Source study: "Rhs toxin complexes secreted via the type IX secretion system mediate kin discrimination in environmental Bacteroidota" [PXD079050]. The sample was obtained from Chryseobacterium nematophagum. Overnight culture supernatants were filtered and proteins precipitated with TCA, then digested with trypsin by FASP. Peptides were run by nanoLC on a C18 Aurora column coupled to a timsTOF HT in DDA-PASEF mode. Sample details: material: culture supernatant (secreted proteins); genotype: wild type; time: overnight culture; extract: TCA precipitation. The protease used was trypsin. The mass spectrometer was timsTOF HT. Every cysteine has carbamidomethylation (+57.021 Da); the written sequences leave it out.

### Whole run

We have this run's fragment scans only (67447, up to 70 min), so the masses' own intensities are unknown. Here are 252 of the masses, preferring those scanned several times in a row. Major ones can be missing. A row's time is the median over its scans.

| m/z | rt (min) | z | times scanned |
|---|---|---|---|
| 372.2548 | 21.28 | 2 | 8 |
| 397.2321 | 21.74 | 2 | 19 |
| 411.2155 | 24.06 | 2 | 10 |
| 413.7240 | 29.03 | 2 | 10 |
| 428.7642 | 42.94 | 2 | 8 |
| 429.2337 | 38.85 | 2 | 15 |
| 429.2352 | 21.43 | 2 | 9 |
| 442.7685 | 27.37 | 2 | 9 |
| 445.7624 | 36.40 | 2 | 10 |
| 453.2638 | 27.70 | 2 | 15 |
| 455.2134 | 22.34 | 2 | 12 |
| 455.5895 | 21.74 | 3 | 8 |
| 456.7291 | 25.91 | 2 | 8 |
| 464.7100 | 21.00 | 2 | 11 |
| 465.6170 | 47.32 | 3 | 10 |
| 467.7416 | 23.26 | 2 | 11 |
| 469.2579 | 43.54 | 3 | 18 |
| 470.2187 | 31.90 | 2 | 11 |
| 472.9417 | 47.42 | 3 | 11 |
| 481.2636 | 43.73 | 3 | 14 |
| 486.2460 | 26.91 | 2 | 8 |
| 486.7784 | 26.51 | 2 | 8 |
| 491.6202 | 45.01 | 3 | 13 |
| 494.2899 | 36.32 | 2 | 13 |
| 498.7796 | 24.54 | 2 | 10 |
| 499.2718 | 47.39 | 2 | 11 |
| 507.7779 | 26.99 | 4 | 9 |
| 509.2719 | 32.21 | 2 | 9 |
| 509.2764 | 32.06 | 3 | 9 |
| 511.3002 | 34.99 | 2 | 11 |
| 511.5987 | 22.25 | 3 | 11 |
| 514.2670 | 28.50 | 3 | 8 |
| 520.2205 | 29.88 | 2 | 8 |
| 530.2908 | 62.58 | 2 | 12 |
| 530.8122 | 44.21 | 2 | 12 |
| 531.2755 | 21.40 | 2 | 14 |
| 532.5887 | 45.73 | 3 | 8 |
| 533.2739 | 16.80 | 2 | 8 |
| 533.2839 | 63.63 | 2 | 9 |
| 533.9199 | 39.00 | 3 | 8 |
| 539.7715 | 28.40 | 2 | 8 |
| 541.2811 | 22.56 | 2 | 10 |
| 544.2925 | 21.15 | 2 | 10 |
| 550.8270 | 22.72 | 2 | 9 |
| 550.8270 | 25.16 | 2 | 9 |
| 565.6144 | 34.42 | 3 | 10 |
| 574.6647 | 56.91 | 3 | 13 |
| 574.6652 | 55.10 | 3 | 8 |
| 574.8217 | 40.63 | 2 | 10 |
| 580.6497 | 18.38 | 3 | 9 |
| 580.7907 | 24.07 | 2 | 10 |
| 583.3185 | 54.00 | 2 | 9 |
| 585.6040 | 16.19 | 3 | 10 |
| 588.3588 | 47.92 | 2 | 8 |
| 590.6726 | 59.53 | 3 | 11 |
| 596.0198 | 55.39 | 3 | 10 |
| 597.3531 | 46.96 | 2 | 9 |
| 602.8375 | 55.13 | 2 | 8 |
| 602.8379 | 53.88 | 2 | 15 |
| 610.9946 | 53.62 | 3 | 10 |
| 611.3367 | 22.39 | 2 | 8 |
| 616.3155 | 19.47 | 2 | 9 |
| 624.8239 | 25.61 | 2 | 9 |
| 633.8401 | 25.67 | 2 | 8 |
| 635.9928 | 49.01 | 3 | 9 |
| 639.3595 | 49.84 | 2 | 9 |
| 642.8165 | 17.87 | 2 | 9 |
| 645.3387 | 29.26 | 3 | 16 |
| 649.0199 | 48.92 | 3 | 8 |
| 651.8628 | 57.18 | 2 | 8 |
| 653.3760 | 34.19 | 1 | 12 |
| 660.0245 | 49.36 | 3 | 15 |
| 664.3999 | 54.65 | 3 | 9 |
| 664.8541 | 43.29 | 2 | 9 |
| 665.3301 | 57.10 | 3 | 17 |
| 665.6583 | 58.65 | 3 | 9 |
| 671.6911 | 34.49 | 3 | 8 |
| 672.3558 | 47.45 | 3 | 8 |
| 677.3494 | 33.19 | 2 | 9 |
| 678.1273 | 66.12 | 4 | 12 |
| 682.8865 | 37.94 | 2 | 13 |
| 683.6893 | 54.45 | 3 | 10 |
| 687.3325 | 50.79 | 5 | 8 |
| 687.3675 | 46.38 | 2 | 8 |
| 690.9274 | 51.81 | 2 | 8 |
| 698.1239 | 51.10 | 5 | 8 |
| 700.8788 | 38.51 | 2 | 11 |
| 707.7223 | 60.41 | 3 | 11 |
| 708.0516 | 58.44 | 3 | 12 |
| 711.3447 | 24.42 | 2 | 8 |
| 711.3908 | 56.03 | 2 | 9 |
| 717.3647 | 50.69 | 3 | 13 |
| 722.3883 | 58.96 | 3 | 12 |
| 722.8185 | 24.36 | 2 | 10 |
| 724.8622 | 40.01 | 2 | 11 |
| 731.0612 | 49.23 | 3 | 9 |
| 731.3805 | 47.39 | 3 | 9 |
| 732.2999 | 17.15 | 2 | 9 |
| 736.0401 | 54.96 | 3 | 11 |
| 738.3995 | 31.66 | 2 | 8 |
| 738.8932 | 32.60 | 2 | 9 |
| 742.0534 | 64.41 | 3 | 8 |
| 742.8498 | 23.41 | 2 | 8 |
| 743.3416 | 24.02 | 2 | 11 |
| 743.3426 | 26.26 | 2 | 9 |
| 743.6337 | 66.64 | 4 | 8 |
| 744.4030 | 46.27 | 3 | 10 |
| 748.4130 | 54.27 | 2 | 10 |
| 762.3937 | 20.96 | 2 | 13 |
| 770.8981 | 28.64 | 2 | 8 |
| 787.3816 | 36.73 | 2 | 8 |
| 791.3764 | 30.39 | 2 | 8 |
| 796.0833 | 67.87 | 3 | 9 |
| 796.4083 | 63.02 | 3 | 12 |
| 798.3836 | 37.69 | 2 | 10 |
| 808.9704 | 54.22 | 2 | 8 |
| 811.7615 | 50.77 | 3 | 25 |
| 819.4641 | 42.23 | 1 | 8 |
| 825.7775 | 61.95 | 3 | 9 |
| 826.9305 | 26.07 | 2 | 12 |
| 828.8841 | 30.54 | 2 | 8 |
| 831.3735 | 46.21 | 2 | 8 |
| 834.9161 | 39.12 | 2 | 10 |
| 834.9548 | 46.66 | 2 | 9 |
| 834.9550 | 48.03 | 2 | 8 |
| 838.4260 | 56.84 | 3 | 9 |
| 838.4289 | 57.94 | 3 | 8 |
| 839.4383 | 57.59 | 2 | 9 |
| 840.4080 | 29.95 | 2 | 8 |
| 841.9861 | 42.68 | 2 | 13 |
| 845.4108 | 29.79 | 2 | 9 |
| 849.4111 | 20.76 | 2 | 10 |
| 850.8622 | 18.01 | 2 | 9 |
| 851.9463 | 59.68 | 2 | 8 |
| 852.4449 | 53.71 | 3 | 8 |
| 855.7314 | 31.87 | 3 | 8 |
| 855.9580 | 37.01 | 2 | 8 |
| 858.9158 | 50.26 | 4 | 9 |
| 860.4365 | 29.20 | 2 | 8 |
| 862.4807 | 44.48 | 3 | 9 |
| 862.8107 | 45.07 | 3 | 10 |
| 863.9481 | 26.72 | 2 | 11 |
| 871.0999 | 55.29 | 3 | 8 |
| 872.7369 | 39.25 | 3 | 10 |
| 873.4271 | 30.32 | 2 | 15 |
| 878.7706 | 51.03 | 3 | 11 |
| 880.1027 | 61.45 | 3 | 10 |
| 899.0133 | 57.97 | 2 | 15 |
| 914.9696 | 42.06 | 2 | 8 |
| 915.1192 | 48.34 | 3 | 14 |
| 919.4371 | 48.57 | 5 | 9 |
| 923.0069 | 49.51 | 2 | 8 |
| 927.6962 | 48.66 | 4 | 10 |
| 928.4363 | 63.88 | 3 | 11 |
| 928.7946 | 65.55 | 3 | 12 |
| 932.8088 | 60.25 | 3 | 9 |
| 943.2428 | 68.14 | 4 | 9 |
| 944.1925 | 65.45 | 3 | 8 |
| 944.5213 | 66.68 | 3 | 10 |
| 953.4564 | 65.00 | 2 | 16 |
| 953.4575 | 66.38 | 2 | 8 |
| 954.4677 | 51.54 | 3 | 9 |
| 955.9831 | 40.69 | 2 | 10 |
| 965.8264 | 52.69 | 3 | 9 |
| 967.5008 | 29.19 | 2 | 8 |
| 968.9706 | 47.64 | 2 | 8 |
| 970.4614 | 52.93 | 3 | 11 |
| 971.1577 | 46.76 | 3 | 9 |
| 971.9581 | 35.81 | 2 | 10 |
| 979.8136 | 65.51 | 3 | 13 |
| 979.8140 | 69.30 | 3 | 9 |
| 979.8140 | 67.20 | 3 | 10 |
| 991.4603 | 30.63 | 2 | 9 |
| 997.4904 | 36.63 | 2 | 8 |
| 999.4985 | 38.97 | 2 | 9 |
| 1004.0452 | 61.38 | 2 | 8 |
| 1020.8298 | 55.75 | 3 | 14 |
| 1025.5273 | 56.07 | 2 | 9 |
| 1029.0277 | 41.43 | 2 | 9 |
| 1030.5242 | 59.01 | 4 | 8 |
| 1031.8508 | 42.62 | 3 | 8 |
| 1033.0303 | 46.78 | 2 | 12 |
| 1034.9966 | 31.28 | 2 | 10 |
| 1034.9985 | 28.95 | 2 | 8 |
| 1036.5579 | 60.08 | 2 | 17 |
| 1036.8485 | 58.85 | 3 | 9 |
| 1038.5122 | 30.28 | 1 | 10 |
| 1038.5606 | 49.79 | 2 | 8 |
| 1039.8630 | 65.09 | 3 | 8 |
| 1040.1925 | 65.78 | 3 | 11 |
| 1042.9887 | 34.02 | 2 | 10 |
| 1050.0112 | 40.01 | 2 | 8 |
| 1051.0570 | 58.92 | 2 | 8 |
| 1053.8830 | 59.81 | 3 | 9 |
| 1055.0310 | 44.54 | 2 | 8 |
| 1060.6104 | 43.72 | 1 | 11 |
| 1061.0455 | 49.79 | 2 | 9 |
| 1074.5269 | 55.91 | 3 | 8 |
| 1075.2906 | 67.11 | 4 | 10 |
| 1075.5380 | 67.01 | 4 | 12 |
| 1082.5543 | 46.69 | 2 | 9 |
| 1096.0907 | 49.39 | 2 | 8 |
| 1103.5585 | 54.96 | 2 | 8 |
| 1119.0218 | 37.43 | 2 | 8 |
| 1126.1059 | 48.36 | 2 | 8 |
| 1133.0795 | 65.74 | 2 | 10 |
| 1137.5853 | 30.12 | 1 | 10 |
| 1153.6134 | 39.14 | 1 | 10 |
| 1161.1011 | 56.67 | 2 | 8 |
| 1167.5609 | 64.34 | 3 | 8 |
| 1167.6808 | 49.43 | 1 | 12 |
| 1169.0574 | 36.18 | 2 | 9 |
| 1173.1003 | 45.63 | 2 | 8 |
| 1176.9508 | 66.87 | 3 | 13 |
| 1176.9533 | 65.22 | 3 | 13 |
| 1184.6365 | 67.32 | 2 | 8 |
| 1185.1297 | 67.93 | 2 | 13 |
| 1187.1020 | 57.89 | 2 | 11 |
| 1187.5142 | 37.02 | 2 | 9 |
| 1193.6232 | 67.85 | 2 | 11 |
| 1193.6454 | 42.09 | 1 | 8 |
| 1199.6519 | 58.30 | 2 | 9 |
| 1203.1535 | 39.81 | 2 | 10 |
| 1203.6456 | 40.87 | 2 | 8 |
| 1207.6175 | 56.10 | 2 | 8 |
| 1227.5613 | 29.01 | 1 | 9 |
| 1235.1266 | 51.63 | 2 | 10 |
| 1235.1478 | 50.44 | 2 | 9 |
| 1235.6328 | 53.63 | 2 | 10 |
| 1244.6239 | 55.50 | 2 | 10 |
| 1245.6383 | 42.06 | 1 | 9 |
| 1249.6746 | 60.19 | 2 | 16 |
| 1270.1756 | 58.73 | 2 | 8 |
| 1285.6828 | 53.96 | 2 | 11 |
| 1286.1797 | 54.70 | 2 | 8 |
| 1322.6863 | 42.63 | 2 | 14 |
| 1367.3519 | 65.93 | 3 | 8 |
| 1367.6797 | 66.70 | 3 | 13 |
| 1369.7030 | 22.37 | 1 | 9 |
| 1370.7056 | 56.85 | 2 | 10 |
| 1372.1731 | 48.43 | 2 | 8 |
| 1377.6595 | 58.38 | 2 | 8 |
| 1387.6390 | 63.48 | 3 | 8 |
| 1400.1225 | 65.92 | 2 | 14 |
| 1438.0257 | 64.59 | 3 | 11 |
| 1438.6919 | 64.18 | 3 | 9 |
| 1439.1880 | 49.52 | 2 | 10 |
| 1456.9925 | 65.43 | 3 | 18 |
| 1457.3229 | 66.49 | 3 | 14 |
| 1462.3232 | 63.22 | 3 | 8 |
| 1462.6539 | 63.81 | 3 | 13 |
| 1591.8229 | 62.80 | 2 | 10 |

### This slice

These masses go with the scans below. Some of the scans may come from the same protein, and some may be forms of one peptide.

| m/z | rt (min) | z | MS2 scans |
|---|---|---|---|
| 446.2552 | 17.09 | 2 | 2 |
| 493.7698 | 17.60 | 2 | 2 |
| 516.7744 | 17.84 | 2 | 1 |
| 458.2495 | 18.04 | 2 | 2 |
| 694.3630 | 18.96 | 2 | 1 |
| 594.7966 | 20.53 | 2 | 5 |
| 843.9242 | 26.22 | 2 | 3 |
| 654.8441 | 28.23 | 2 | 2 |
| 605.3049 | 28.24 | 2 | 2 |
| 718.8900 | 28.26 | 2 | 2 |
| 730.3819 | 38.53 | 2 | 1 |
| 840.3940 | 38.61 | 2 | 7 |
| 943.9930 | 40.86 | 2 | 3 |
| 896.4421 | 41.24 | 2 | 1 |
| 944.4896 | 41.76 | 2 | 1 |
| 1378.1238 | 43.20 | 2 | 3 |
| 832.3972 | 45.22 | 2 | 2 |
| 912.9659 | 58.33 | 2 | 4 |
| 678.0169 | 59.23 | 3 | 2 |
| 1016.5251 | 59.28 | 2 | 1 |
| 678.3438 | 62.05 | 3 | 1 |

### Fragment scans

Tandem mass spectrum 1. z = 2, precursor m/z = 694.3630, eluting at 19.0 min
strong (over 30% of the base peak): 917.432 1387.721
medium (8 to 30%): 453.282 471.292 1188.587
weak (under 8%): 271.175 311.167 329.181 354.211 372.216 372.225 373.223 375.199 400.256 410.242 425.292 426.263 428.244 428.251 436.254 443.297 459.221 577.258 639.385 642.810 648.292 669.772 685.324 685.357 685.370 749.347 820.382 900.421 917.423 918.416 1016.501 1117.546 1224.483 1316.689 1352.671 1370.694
Peak identities: 375.199: y3; 577.258: y5; 648.292: y6; 749.347: y7; 820.382: y8; 917.432: y9; 459.221: y9^2+; 1016.501: y10; 1117.546: y11; 1188.587: y12; 1316.689: y13; 271.175: b3; 372.225: b4; 471.292: b5; 639.385: b7; 900.421: y9-17; 354.211: b4-18; 453.282: b5-18; 443.297: a5; 685.357: precursor-18^2+; 1387.721: precursor; 400.256: int. KATV
Proposed sequence: AKATVPATASDAER
Conf.: 0.99
Could also be: none
Source protein: OmpA family protein (D1632_04170, A0A3M7LHT4)

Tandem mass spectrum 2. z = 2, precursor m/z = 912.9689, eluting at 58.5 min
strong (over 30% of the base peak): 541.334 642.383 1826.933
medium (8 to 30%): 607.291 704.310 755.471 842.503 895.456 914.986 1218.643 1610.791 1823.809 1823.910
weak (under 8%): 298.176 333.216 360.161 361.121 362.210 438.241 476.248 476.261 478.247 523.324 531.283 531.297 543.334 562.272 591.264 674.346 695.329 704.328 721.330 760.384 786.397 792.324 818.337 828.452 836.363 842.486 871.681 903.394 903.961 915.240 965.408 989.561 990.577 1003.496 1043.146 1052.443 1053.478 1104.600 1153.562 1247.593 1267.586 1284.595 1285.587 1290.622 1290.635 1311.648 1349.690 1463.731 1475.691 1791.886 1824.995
Peak identities: 541.334: y5; 642.383: y6; 755.471: y7; 842.503: y8; 989.561: y9; 1104.600: y10; 1218.643: y11; 1349.690: y12; 1463.731: y13; 1610.791: y14; 362.210: b3; 476.248: b4; 607.291: b5; 721.330: b6; 836.363: b7; 1284.595: b11; 523.324: y5-18; 704.310: b6-17; 818.337: b7-18; 965.408: b8-18; 1052.443: b9-18; 1267.586: b11-17; 903.961: precursor-18^2+; 298.176: int. PLS; 361.121: int. MNN(deam); 1285.587: b11 M+1
Proposed sequence: TLFNMNN(deam)FSITPPLSK
Conf.: 0.99
Could also be: none
Source protein: OmpA family protein (D1632_04170, A0A3M7LHT4)

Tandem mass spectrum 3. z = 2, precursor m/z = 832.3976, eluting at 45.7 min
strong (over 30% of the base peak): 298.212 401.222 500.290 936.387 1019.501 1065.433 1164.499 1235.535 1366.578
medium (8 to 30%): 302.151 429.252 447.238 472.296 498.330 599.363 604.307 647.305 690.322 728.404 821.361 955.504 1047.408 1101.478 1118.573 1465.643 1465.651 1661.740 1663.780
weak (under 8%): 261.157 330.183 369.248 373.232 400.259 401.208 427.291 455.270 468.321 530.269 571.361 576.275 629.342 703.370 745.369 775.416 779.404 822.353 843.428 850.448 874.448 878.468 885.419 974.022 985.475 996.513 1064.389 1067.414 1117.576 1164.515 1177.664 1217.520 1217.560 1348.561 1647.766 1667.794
Peak identities: 261.157: y2; 447.238: y3; 576.275: y4; 690.322: y5; 821.361: y6; 936.387: y7; 1065.433: y8; 1164.499: y9; 1235.535: y10; 1366.578: y11; 1465.643: y12; 298.212: b3; 429.252: b4; 500.290: b5; 599.363: b6; 728.404: b7; 843.428: b8; 1217.560: b11; 1047.408: y8-18; 1217.520: y10-18; 1348.561: y11-18; 472.296: a5; 571.361: a6; 1663.780: precursor; 302.151: int. VMA; 330.183: int. VVM; 401.222: int. VVMA
Proposed sequence: VVVMAVEDMNEWNK
Conf.: 0.99
Could also be: none
Source protein: OmpA family protein (D1632_04170, A0A3M7LHT4)

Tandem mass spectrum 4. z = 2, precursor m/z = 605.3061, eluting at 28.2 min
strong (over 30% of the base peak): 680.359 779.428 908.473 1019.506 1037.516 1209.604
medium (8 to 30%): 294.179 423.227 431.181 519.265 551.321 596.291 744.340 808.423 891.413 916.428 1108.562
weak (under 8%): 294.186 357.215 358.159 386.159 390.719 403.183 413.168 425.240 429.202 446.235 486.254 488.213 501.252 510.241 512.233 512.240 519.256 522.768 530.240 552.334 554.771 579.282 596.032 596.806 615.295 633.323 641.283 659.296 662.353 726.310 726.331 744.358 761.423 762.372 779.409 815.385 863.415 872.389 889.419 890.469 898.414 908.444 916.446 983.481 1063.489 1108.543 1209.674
Peak identities: 294.179: y2; 423.227: y3; 551.321: y4; 680.359: y5; 779.428: y6; 908.473: y7; 1037.516: y8; 519.265: y8^2+; 1108.543: y9; 554.771: y9^2+; 431.181: b4; 530.240: b5; 659.296: b6; 916.428: b8; 1063.489: b9; 662.353: y5-18; 761.423: y6-18; 890.469: y7-18; 446.235: y7-17^2+; 1019.506: y8-18; 413.168: b4-18; 512.233: b5-18; 641.283: b6-18; 898.414: b8-18; 403.183: a4; 596.291: precursor-18^2+; 1209.604: precursor; 357.215: int. VEK; 358.159: int. EEV; 486.254: int. EVEK
Proposed sequence: TAEEVEKEFK
Conf.: 0.99
Could also be: none
Source protein: OmpA family protein (D1632_04170, A0A3M7LHT4)

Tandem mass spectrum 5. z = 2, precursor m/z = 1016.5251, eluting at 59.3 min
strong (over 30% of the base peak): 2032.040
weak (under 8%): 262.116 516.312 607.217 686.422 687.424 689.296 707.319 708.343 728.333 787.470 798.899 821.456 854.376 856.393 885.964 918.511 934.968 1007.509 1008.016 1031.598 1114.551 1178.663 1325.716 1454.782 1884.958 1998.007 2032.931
Peak identities: 516.312: y5; 686.422: y7; 787.470: y8; 918.511: y9; 1031.598: y10; 1178.663: y11; 1325.716: y12; 1454.782: y13; 885.964: y16^2+; 1884.958: y17; 262.116: b2; 707.319: b6; 854.376: b7; 1114.551: b9; 689.296: b6-18; 934.968: b17-17^2+; 1007.509: precursor-18^2+; 1008.016: precursor-17^2+; 2032.040: precursor
Proposed sequence: FNMGKEFFLMTGLGLQAK
Conf.: 0.99
Could also be: none
Source protein: OmpA family protein (D1632_04170, A0A3M7LHT4)

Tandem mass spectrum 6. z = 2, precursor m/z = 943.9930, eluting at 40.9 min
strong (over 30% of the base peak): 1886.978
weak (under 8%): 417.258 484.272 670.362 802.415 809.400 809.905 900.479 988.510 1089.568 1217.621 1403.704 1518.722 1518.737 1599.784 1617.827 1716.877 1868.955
Peak identities: 417.258: y3; 802.415: y7; 988.510: y9; 1089.568: y10; 1217.621: y11; 1403.704: y12; 1518.722: y13; 1617.827: y14; 809.400: y14^2+; 1716.877: y15; 484.272: b5; 670.362: b6; 1599.784: y14-18; 1886.978: precursor; 809.905: y14^2+ M+1
Proposed sequence: GLVVDWQTSVGNVDNKR
Conf.: 0.99
Could also be: none
Source protein: OmpA family protein (D1632_04170, A0A3M7LHT4)

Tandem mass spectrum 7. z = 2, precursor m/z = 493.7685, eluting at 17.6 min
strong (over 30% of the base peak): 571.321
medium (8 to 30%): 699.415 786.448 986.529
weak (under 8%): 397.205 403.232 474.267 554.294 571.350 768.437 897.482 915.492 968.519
Peak identities: 403.232: y3; 474.267: y4; 571.321: y5; 699.415: y6; 786.448: y7; 915.492: y8; 554.294: y5-17; 768.437: y7-18; 897.482: y8-18; 986.529: precursor
Proposed sequence: AESKPALDR
Conf.: 0.99
Could also be: none
Source protein: OmpA family protein (D1632_04170, A0A3M7LHT4)

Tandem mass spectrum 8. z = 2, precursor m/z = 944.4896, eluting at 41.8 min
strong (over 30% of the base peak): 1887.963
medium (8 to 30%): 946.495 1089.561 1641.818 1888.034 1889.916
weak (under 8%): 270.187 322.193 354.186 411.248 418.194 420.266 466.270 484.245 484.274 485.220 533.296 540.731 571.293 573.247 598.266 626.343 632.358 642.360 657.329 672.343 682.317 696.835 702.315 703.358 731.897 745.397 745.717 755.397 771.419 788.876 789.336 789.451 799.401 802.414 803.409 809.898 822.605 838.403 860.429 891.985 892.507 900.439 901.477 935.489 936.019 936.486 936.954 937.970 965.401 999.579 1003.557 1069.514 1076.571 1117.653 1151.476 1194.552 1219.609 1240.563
Against scan 6, this peptide measures about 0.99 Da heavier. Recurring here: that scan's b5, y7 and y10. Moved by the same mass, divided by the ion's charge: scan 6's y14^2+ to 809.898.
Peak identities: 745.397: y6; 802.414: y7; 901.477: y8; 1089.561: y10; 809.898: y14^2+; 270.187: b3; 484.274: b5; 799.401: b7; 900.439: b8; 466.270: b5-18; 1069.514: b10-17; 1240.563: b12-17; 935.489: precursor-18^2+
Proposed sequence: GLVVDWQ(deam)TSVGNVDNKR
Conf.: 0.85
Could also be: none
Source protein: OmpA family protein (D1632_04170, A0A3M7LHT4)

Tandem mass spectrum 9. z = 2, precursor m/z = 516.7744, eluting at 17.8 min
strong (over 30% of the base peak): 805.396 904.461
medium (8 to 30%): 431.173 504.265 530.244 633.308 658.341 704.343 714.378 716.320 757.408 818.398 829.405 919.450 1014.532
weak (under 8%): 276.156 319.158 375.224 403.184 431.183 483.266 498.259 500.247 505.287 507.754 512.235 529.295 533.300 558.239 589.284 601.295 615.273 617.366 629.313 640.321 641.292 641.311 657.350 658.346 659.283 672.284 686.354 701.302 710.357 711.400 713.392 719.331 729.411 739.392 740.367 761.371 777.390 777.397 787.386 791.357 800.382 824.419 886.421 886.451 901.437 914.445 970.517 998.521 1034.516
Peak identities: 276.156: y2; 375.224: y3; 504.265: y4; 633.308: y5; 704.343: y6; 805.396: y7; 904.461: y8; 529.295: b5; 658.341: b6; 757.408: b7; 886.451: b8; 787.386: y7-18; 641.311: b6-17; 739.392: b7-18; 729.411: a7; 431.173: int. TAEE
Proposed sequence: KVTAEEVEK
Conf.: 0.90
Could also be: none
Source protein: OmpA family protein (D1632_04170, A0A3M7LHT4)

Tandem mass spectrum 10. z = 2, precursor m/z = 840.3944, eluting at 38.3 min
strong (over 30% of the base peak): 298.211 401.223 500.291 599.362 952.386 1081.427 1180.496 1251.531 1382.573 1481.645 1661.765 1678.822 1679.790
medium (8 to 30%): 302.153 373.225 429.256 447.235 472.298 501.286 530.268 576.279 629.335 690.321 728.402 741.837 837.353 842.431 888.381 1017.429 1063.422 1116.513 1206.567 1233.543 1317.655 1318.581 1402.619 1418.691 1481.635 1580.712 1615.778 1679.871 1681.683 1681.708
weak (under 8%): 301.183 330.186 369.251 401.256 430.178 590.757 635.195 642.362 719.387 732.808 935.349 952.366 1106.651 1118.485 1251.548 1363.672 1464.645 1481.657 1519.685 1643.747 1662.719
Against scan 3, the neutral mass is about 15.99 Da heavier. The peaks in common include that scan's b3, b4, b5, b6, b7, y3, y4 and y5. Shifted by that mass: scan 3's b11 to 1233.543, y6 to 837.353, y7 to 952.386, y8 to 1081.427, y9 to 1180.496.
Peak identities: 447.235: y3; 576.279: y4; 690.321: y5; 837.353: y6; 952.386: y7; 1081.427: y8; 1180.496: y9; 590.757: y9^2+; 1251.531: y10; 1382.573: y11; 1481.635: y12; 1580.712: y13; 298.211: b3; 429.256: b4; 500.291: b5; 599.362: b6; 728.402: b7; 1233.543: b11; 888.381: y7-64; 935.349: y7-17; 1017.429: y8-64; 1063.422: y8-18; 1318.581: y11-64; 732.808: y12-17^2+; 401.256: a4; 472.298: a5; 302.153: int. VMA; 330.186: int. VVM; 401.223: int. VVMA
Proposed sequence: VVVMAVEDM(ox)NEWNK
Conf.: 0.99
Could also be: none
Source protein: OmpA family protein (D1632_04170, A0A3M7LHT4)

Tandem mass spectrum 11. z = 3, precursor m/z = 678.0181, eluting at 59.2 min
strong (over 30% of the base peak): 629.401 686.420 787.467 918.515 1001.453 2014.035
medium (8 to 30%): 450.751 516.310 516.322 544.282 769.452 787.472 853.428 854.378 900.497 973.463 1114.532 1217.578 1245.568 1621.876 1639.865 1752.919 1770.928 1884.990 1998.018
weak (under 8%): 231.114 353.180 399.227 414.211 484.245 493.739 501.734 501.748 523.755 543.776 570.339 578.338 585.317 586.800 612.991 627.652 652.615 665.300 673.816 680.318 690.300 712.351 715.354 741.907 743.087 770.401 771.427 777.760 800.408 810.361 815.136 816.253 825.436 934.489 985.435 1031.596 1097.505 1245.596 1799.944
Same neutral mass as scan 5, in a different charge state and at about the same time. Recurring here: that scan's b7, b9, y5, y7, y8, y9, y10 and y17.
Peak identities: 516.310: y5; 629.401: y6; 686.420: y7; 787.467: y8; 918.515: y9; 1031.596: y10; 1639.865: y15; 1770.928: y16; 1884.990: y17; 854.378: b7; 1001.453: b8; 1114.532: b9; 1245.568: b10; 673.816: b11^2+; 769.452: y8-18; 900.497: y9-18; 450.751: y9-18^2+; 1621.876: y15-18; 1752.919: y16-18; 934.489: y17-17^2+; 690.300: b6-17; 1097.505: b9-17; 665.300: b11-17^2+; 973.463: a8; 1217.578: a10
Proposed sequence: FNMGKEFFLMTGLGLQAK
Conf.: 0.99
Could also be: none
Source protein: OmpA family protein (D1632_04170, A0A3M7LHT4)

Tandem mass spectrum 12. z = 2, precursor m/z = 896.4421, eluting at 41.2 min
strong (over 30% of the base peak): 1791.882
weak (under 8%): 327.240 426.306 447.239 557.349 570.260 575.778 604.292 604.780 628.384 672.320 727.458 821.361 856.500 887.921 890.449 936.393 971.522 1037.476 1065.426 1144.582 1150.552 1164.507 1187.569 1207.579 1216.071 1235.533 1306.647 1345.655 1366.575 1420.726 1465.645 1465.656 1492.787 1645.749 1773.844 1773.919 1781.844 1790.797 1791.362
Relative to scan 3, this peptide measures about 128.09 Da heavier. The peaks in common include scan 3's y3, y6, y7, y8, y9, y10, y11 and y12. Moved by the same mass: scan 3's b3 to 426.306 (b4 here), b4 to 557.349 (b5 here), b5 to 628.384 (b6 here), b6 to 727.458 (b7 here), b7 to 856.500 (b8 here).
Peak identities: 447.239: y3; 821.361: y6; 936.393: y7; 1065.426: y8; 1164.507: y9; 1235.533: y10; 1366.575: y11; 1465.645: y12; 327.240: b3; 426.306: b4; 557.349: b5; 628.384: b6; 727.458: b7; 856.500: b8; 971.522: b9; 1345.655: b12; 1645.749: b14; 672.320: y5-18; 887.921: precursor-17^2+; 1791.882: precursor
Proposed sequence: KVVVMAVEDMNEWNK
Conf.: 0.99
Could also be: none
Source protein: OmpA family protein (D1632_04170, A0A3M7LHT4)

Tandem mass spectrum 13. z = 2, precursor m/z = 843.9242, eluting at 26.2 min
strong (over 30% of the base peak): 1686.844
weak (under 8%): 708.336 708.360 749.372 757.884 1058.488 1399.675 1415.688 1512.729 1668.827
Peak identities: 1415.688: y13; 708.336: y13^2+; 757.884: y14^2+; 1512.729: b15; 1058.488: y9-17; 749.372: y14-17^2+; 1686.844: precursor
Proposed sequence: ATVPATASDAERQVDR
Conf.: 0.60
Could also be: none
Source protein: OmpA family protein (D1632_04170, A0A3M7LHT4), if the peptide is right

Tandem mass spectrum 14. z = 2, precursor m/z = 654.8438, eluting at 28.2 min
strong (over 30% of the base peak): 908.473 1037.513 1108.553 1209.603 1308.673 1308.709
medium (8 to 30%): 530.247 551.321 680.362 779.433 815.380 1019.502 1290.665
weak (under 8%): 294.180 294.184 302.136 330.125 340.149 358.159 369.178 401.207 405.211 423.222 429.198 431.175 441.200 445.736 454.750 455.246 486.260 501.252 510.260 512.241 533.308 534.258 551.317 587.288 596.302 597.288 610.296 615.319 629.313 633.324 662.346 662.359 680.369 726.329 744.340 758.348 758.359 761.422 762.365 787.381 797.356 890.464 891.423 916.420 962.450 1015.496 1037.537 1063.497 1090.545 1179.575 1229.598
Against scan 4, this peptide measures about 99.08 Da heavier. The peaks in common include scan 4's y2, y3, y4, y5, y6, y7, y8 and y9. Moved by the same mass: that scan's b4 to 530.247 (b5 here), b5 to 629.313 (b6 here), b6 to 758.359 (b7 here), b8 to 1015.496 (b9 here).
Peak identities: 294.180: y2; 423.222: y3; 551.317: y4; 680.362: y5; 779.433: y6; 908.473: y7; 1037.513: y8; 1108.553: y9; 1209.603: y10; 401.207: b4; 530.247: b5; 629.313: b6; 758.359: b7; 1015.496: b9; 405.211: y3-18; 533.308: y4-18; 662.346: y5-18; 761.422: y6-18; 890.464: y7-18; 445.736: y7-18^2+; 1019.502: y8-18; 510.260: y8-18^2+; 1090.545: y9-18; 596.302: y10-18^2+; 512.241: b5-18; 1308.673: precursor; 302.136: int. TAE; 340.149: int. EEV-18; 358.159: int. EEV; 429.198: int. AEEV; 431.175: int. TAEE; 486.260: int. EVEK; 534.258: int. EKEF
Proposed sequence: VTAEEVEKEFK
Conf.: 0.99
Could also be: none
Source protein: OmpA family protein (D1632_04170, A0A3M7LHT4)

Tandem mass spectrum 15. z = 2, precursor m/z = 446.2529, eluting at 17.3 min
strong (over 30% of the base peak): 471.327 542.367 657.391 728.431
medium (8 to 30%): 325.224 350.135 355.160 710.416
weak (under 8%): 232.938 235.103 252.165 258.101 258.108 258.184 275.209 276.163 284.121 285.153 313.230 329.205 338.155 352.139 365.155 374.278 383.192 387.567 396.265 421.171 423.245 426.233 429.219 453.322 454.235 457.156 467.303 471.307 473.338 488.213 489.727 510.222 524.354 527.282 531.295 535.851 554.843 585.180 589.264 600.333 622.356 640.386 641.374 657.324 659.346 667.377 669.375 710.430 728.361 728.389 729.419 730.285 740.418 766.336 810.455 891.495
Peak identities: 275.209: y2; 374.278: y3; 471.327: y4; 542.367: y5; 657.391: y6; 329.205: y6^2+; 728.431: y7; 350.135: b3; 421.171: b4; 258.184: y2-17; 453.322: y4-18; 710.416: y7-18; 728.361: b7-17; 891.495: precursor; 258.108: int. ADA; 325.224: int. PVK; 355.160: int. ADAP; 383.192: int. DAPV
Proposed sequence: YADAPVKK
Conf.: 0.99
Could also be: none
Source protein: OmpA family protein (D1632_04170, A0A3M7LHT4)

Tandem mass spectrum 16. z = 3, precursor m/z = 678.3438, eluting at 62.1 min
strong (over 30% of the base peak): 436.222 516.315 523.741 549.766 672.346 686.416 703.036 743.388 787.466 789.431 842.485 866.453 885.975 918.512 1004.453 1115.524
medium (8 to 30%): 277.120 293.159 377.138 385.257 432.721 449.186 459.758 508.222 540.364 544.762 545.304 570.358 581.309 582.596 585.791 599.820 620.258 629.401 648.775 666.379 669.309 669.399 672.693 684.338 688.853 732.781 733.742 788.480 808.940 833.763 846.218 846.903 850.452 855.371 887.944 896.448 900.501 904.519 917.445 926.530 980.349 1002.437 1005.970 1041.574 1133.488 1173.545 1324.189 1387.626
Against scan 5, this peptide measures about 0.97 Da heavier. Recurring here: that scan's y5, y7, y8, y9 and y16^2+. Moved by the same mass: scan 5's b9 to 1115.524.
Peak identities: 516.315: y5; 629.401: y6; 686.416: y7; 787.466: y8; 918.512: y9; 459.758: y9^2+; 885.975: y16^2+; 855.371: b7; 1002.437: b8; 1115.524: b9; 669.399: y7-17; 900.501: y9-18; 1387.626: b12-17; 672.346: precursor-18^3+
Proposed sequence: FN(deam)MGKEFFLMTGLGLQAK
Conf.: 0.90
Could also be: none
Source protein: OmpA family protein (D1632_04170, A0A3M7LHT4)

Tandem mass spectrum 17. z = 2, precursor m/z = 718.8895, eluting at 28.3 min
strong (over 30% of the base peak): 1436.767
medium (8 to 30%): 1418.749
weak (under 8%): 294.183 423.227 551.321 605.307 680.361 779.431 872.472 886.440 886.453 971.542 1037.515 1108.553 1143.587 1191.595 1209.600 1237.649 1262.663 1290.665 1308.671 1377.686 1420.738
Relative to scan 14, this peptide measures about 128.09 Da heavier. Recurring here: scan 14's y2, y3, y4, y5, y6, y8, y9 and y10. Shifted by that mass: that scan's b7 to 886.453 (b8 here), b9 to 1143.587 (b10 here).
Peak identities: 294.183: y2; 423.227: y3; 551.321: y4; 680.361: y5; 779.431: y6; 1037.515: y8; 1108.553: y9; 1209.600: y10; 605.307: y10^2+; 1308.671: y11; 886.453: b8; 1143.587: b10; 1290.665: b11; 1191.595: y10-18; 1262.663: a11; 1436.767: precursor
Proposed sequence: KVTAEEVEKEFK
Conf.: 0.99
Could also be: none
Source protein: OmpA family protein (D1632_04170, A0A3M7LHT4)

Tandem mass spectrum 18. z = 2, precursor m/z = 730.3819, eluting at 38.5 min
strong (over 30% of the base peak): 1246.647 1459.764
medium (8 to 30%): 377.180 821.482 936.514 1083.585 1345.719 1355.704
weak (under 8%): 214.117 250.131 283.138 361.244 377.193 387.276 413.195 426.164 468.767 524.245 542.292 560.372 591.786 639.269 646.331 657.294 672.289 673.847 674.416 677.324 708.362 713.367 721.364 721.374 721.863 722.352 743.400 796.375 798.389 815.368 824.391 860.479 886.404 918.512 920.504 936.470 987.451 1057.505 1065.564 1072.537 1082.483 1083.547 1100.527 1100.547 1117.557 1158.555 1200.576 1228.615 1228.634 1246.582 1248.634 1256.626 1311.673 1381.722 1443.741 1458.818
Peak identities: 361.244: y3; 560.372: y5; 674.416: y6; 821.482: y7; 936.514: y8; 468.767: y8^2+; 1083.585: y9; 542.292: y9^2+; 1246.647: y10; 1345.719: y11; 214.117: b2; 377.180: b3; 524.245: b4; 639.269: b5; 1200.576: b10; 918.512: y8-18; 1065.564: y9-18; 1228.634: y10-18; 1082.483: b9-17; 591.786: b10-18^2+; 721.374: precursor-18^2+; 721.863: precursor-17^2+; 426.164: int. YFD
Proposed sequence: NVYFDFNKATIK
Conf.: 0.99
Could also be: none
Source protein: OmpA family protein (D1632_04170, A0A3M7LHT4)

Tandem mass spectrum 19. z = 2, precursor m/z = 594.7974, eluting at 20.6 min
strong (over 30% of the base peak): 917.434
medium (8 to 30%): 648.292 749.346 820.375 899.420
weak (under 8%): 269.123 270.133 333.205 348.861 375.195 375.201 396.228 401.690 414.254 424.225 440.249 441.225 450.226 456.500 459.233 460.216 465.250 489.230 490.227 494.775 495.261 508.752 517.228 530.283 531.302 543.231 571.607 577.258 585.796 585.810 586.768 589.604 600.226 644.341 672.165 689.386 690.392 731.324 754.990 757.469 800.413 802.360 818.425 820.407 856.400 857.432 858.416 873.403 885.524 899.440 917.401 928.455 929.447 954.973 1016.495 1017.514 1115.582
Compared with scan 1, this peptide measures about 199.13 Da lighter. Recurring here: scan 1's y3, y5, y6, y7, y8, y9 and y10. Moved by the same mass: that scan's b7 to 440.249 (b5 here).
Peak identities: 375.201: y3; 490.227: y4; 577.258: y5; 648.292: y6; 749.346: y7; 820.375: y8; 917.434: y9; 1016.495: y10; 508.752: y10^2+; 440.249: b5; 731.324: y7-18; 802.360: y8-18; 401.690: y8-18^2+; 899.420: y9-18; 585.796: precursor-18^2+
Proposed sequence: ATVPATASDAER
Conf.: 0.99
Could also be: none
Source protein: OmpA family protein (D1632_04170, A0A3M7LHT4)

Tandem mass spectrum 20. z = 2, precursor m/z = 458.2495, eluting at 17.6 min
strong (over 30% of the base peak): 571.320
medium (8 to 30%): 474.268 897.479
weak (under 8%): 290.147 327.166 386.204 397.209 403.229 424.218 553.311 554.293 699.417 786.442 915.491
Relative to scan 7, the neutral mass is about 71.04 Da lighter. Recurring here: that scan's y3, y4, y5, y6 and y7.
Peak identities: 290.147: y2; 403.229: y3; 474.268: y4; 571.320: y5; 699.417: y6; 786.442: y7; 386.204: y3-17; 553.311: y5-18; 554.293: y5-17; 327.166: b3-18; 424.218: b4-18; 915.491: precursor; 397.209: int. PALD
Proposed sequence: ESKPALDR
Conf.: 0.99
Could also be: none
Source protein: OmpA family protein (D1632_04170, A0A3M7LHT4)

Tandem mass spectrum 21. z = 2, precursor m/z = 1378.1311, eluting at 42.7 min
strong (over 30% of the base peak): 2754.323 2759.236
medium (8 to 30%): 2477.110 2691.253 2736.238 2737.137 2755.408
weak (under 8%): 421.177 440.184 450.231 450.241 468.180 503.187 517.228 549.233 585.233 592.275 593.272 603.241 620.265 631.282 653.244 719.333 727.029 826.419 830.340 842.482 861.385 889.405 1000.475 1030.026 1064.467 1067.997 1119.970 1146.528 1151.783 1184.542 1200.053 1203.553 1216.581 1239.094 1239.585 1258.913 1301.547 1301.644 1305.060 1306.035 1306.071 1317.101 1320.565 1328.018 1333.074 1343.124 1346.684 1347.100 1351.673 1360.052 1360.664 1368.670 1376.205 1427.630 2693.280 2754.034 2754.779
Peak identities: -
Proposed sequence: no peptide assigned

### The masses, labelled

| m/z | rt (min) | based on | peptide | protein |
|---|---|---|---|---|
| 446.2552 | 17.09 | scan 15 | YADAPVKK | OmpA family protein (A0A3M7LHT4) |
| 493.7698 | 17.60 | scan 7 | AESKPALDR | OmpA family protein (A0A3M7LHT4) |
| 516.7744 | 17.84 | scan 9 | KVTAEEVEK | OmpA family protein (A0A3M7LHT4) |
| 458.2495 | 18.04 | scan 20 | ESKPALDR | OmpA family protein (A0A3M7LHT4) |
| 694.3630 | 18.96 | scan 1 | AKATVPATASDAER | OmpA family protein (A0A3M7LHT4) |
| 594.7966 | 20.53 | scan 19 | ATVPATASDAER | OmpA family protein (A0A3M7LHT4) |
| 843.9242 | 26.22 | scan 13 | ATVPATASDAERQVDR (uncertain) | OmpA family protein (A0A3M7LHT4), if the peptide is right |
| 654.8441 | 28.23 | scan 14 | VTAEEVEKEFK | OmpA family protein (A0A3M7LHT4) |
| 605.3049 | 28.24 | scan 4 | TAEEVEKEFK | OmpA family protein (A0A3M7LHT4) |
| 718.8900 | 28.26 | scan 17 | KVTAEEVEKEFK | OmpA family protein (A0A3M7LHT4) |
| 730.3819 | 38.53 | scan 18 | NVYFDFNKATIK | OmpA family protein (A0A3M7LHT4) |
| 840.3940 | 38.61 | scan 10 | VVVMAVEDM(ox)NEWNK | OmpA family protein (A0A3M7LHT4) |
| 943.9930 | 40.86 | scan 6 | GLVVDWQTSVGNVDNKR | OmpA family protein (A0A3M7LHT4) |
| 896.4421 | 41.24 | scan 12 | KVVVMAVEDMNEWNK | OmpA family protein (A0A3M7LHT4) |
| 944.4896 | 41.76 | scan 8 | GLVVDWQ(deam)TSVGNVDNKR | OmpA family protein (A0A3M7LHT4) |
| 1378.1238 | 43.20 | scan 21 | unknown | - |
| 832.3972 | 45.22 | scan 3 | VVVMAVEDMNEWNK | OmpA family protein (A0A3M7LHT4) |
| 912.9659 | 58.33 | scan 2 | TLFNMNN(deam)FSITPPLSK | OmpA family protein (A0A3M7LHT4) |
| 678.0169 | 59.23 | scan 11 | FNMGKEFFLMTGLGLQAK | OmpA family protein (A0A3M7LHT4) |
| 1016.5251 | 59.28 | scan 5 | FNMGKEFFLMTGLGLQAK | OmpA family protein (A0A3M7LHT4) |
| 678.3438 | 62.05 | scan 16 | FN(deam)MGKEFFLMTGLGLQAK | OmpA family protein (A0A3M7LHT4) |

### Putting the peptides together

- Scans 1, 2, 3, 4, 5, 6, 7, 8, 9, 10, 11, 12, 14, 15, 16, 17, 18, 19 and 20: 15 peptides of OmpA family protein (D1632_04170, A0A3M7LHT4). These scans cover residues 58-73, 83-117, 341-373, 433-446, 451-465 and 471-478 of its 497 residues. Scan 13 may belong here too.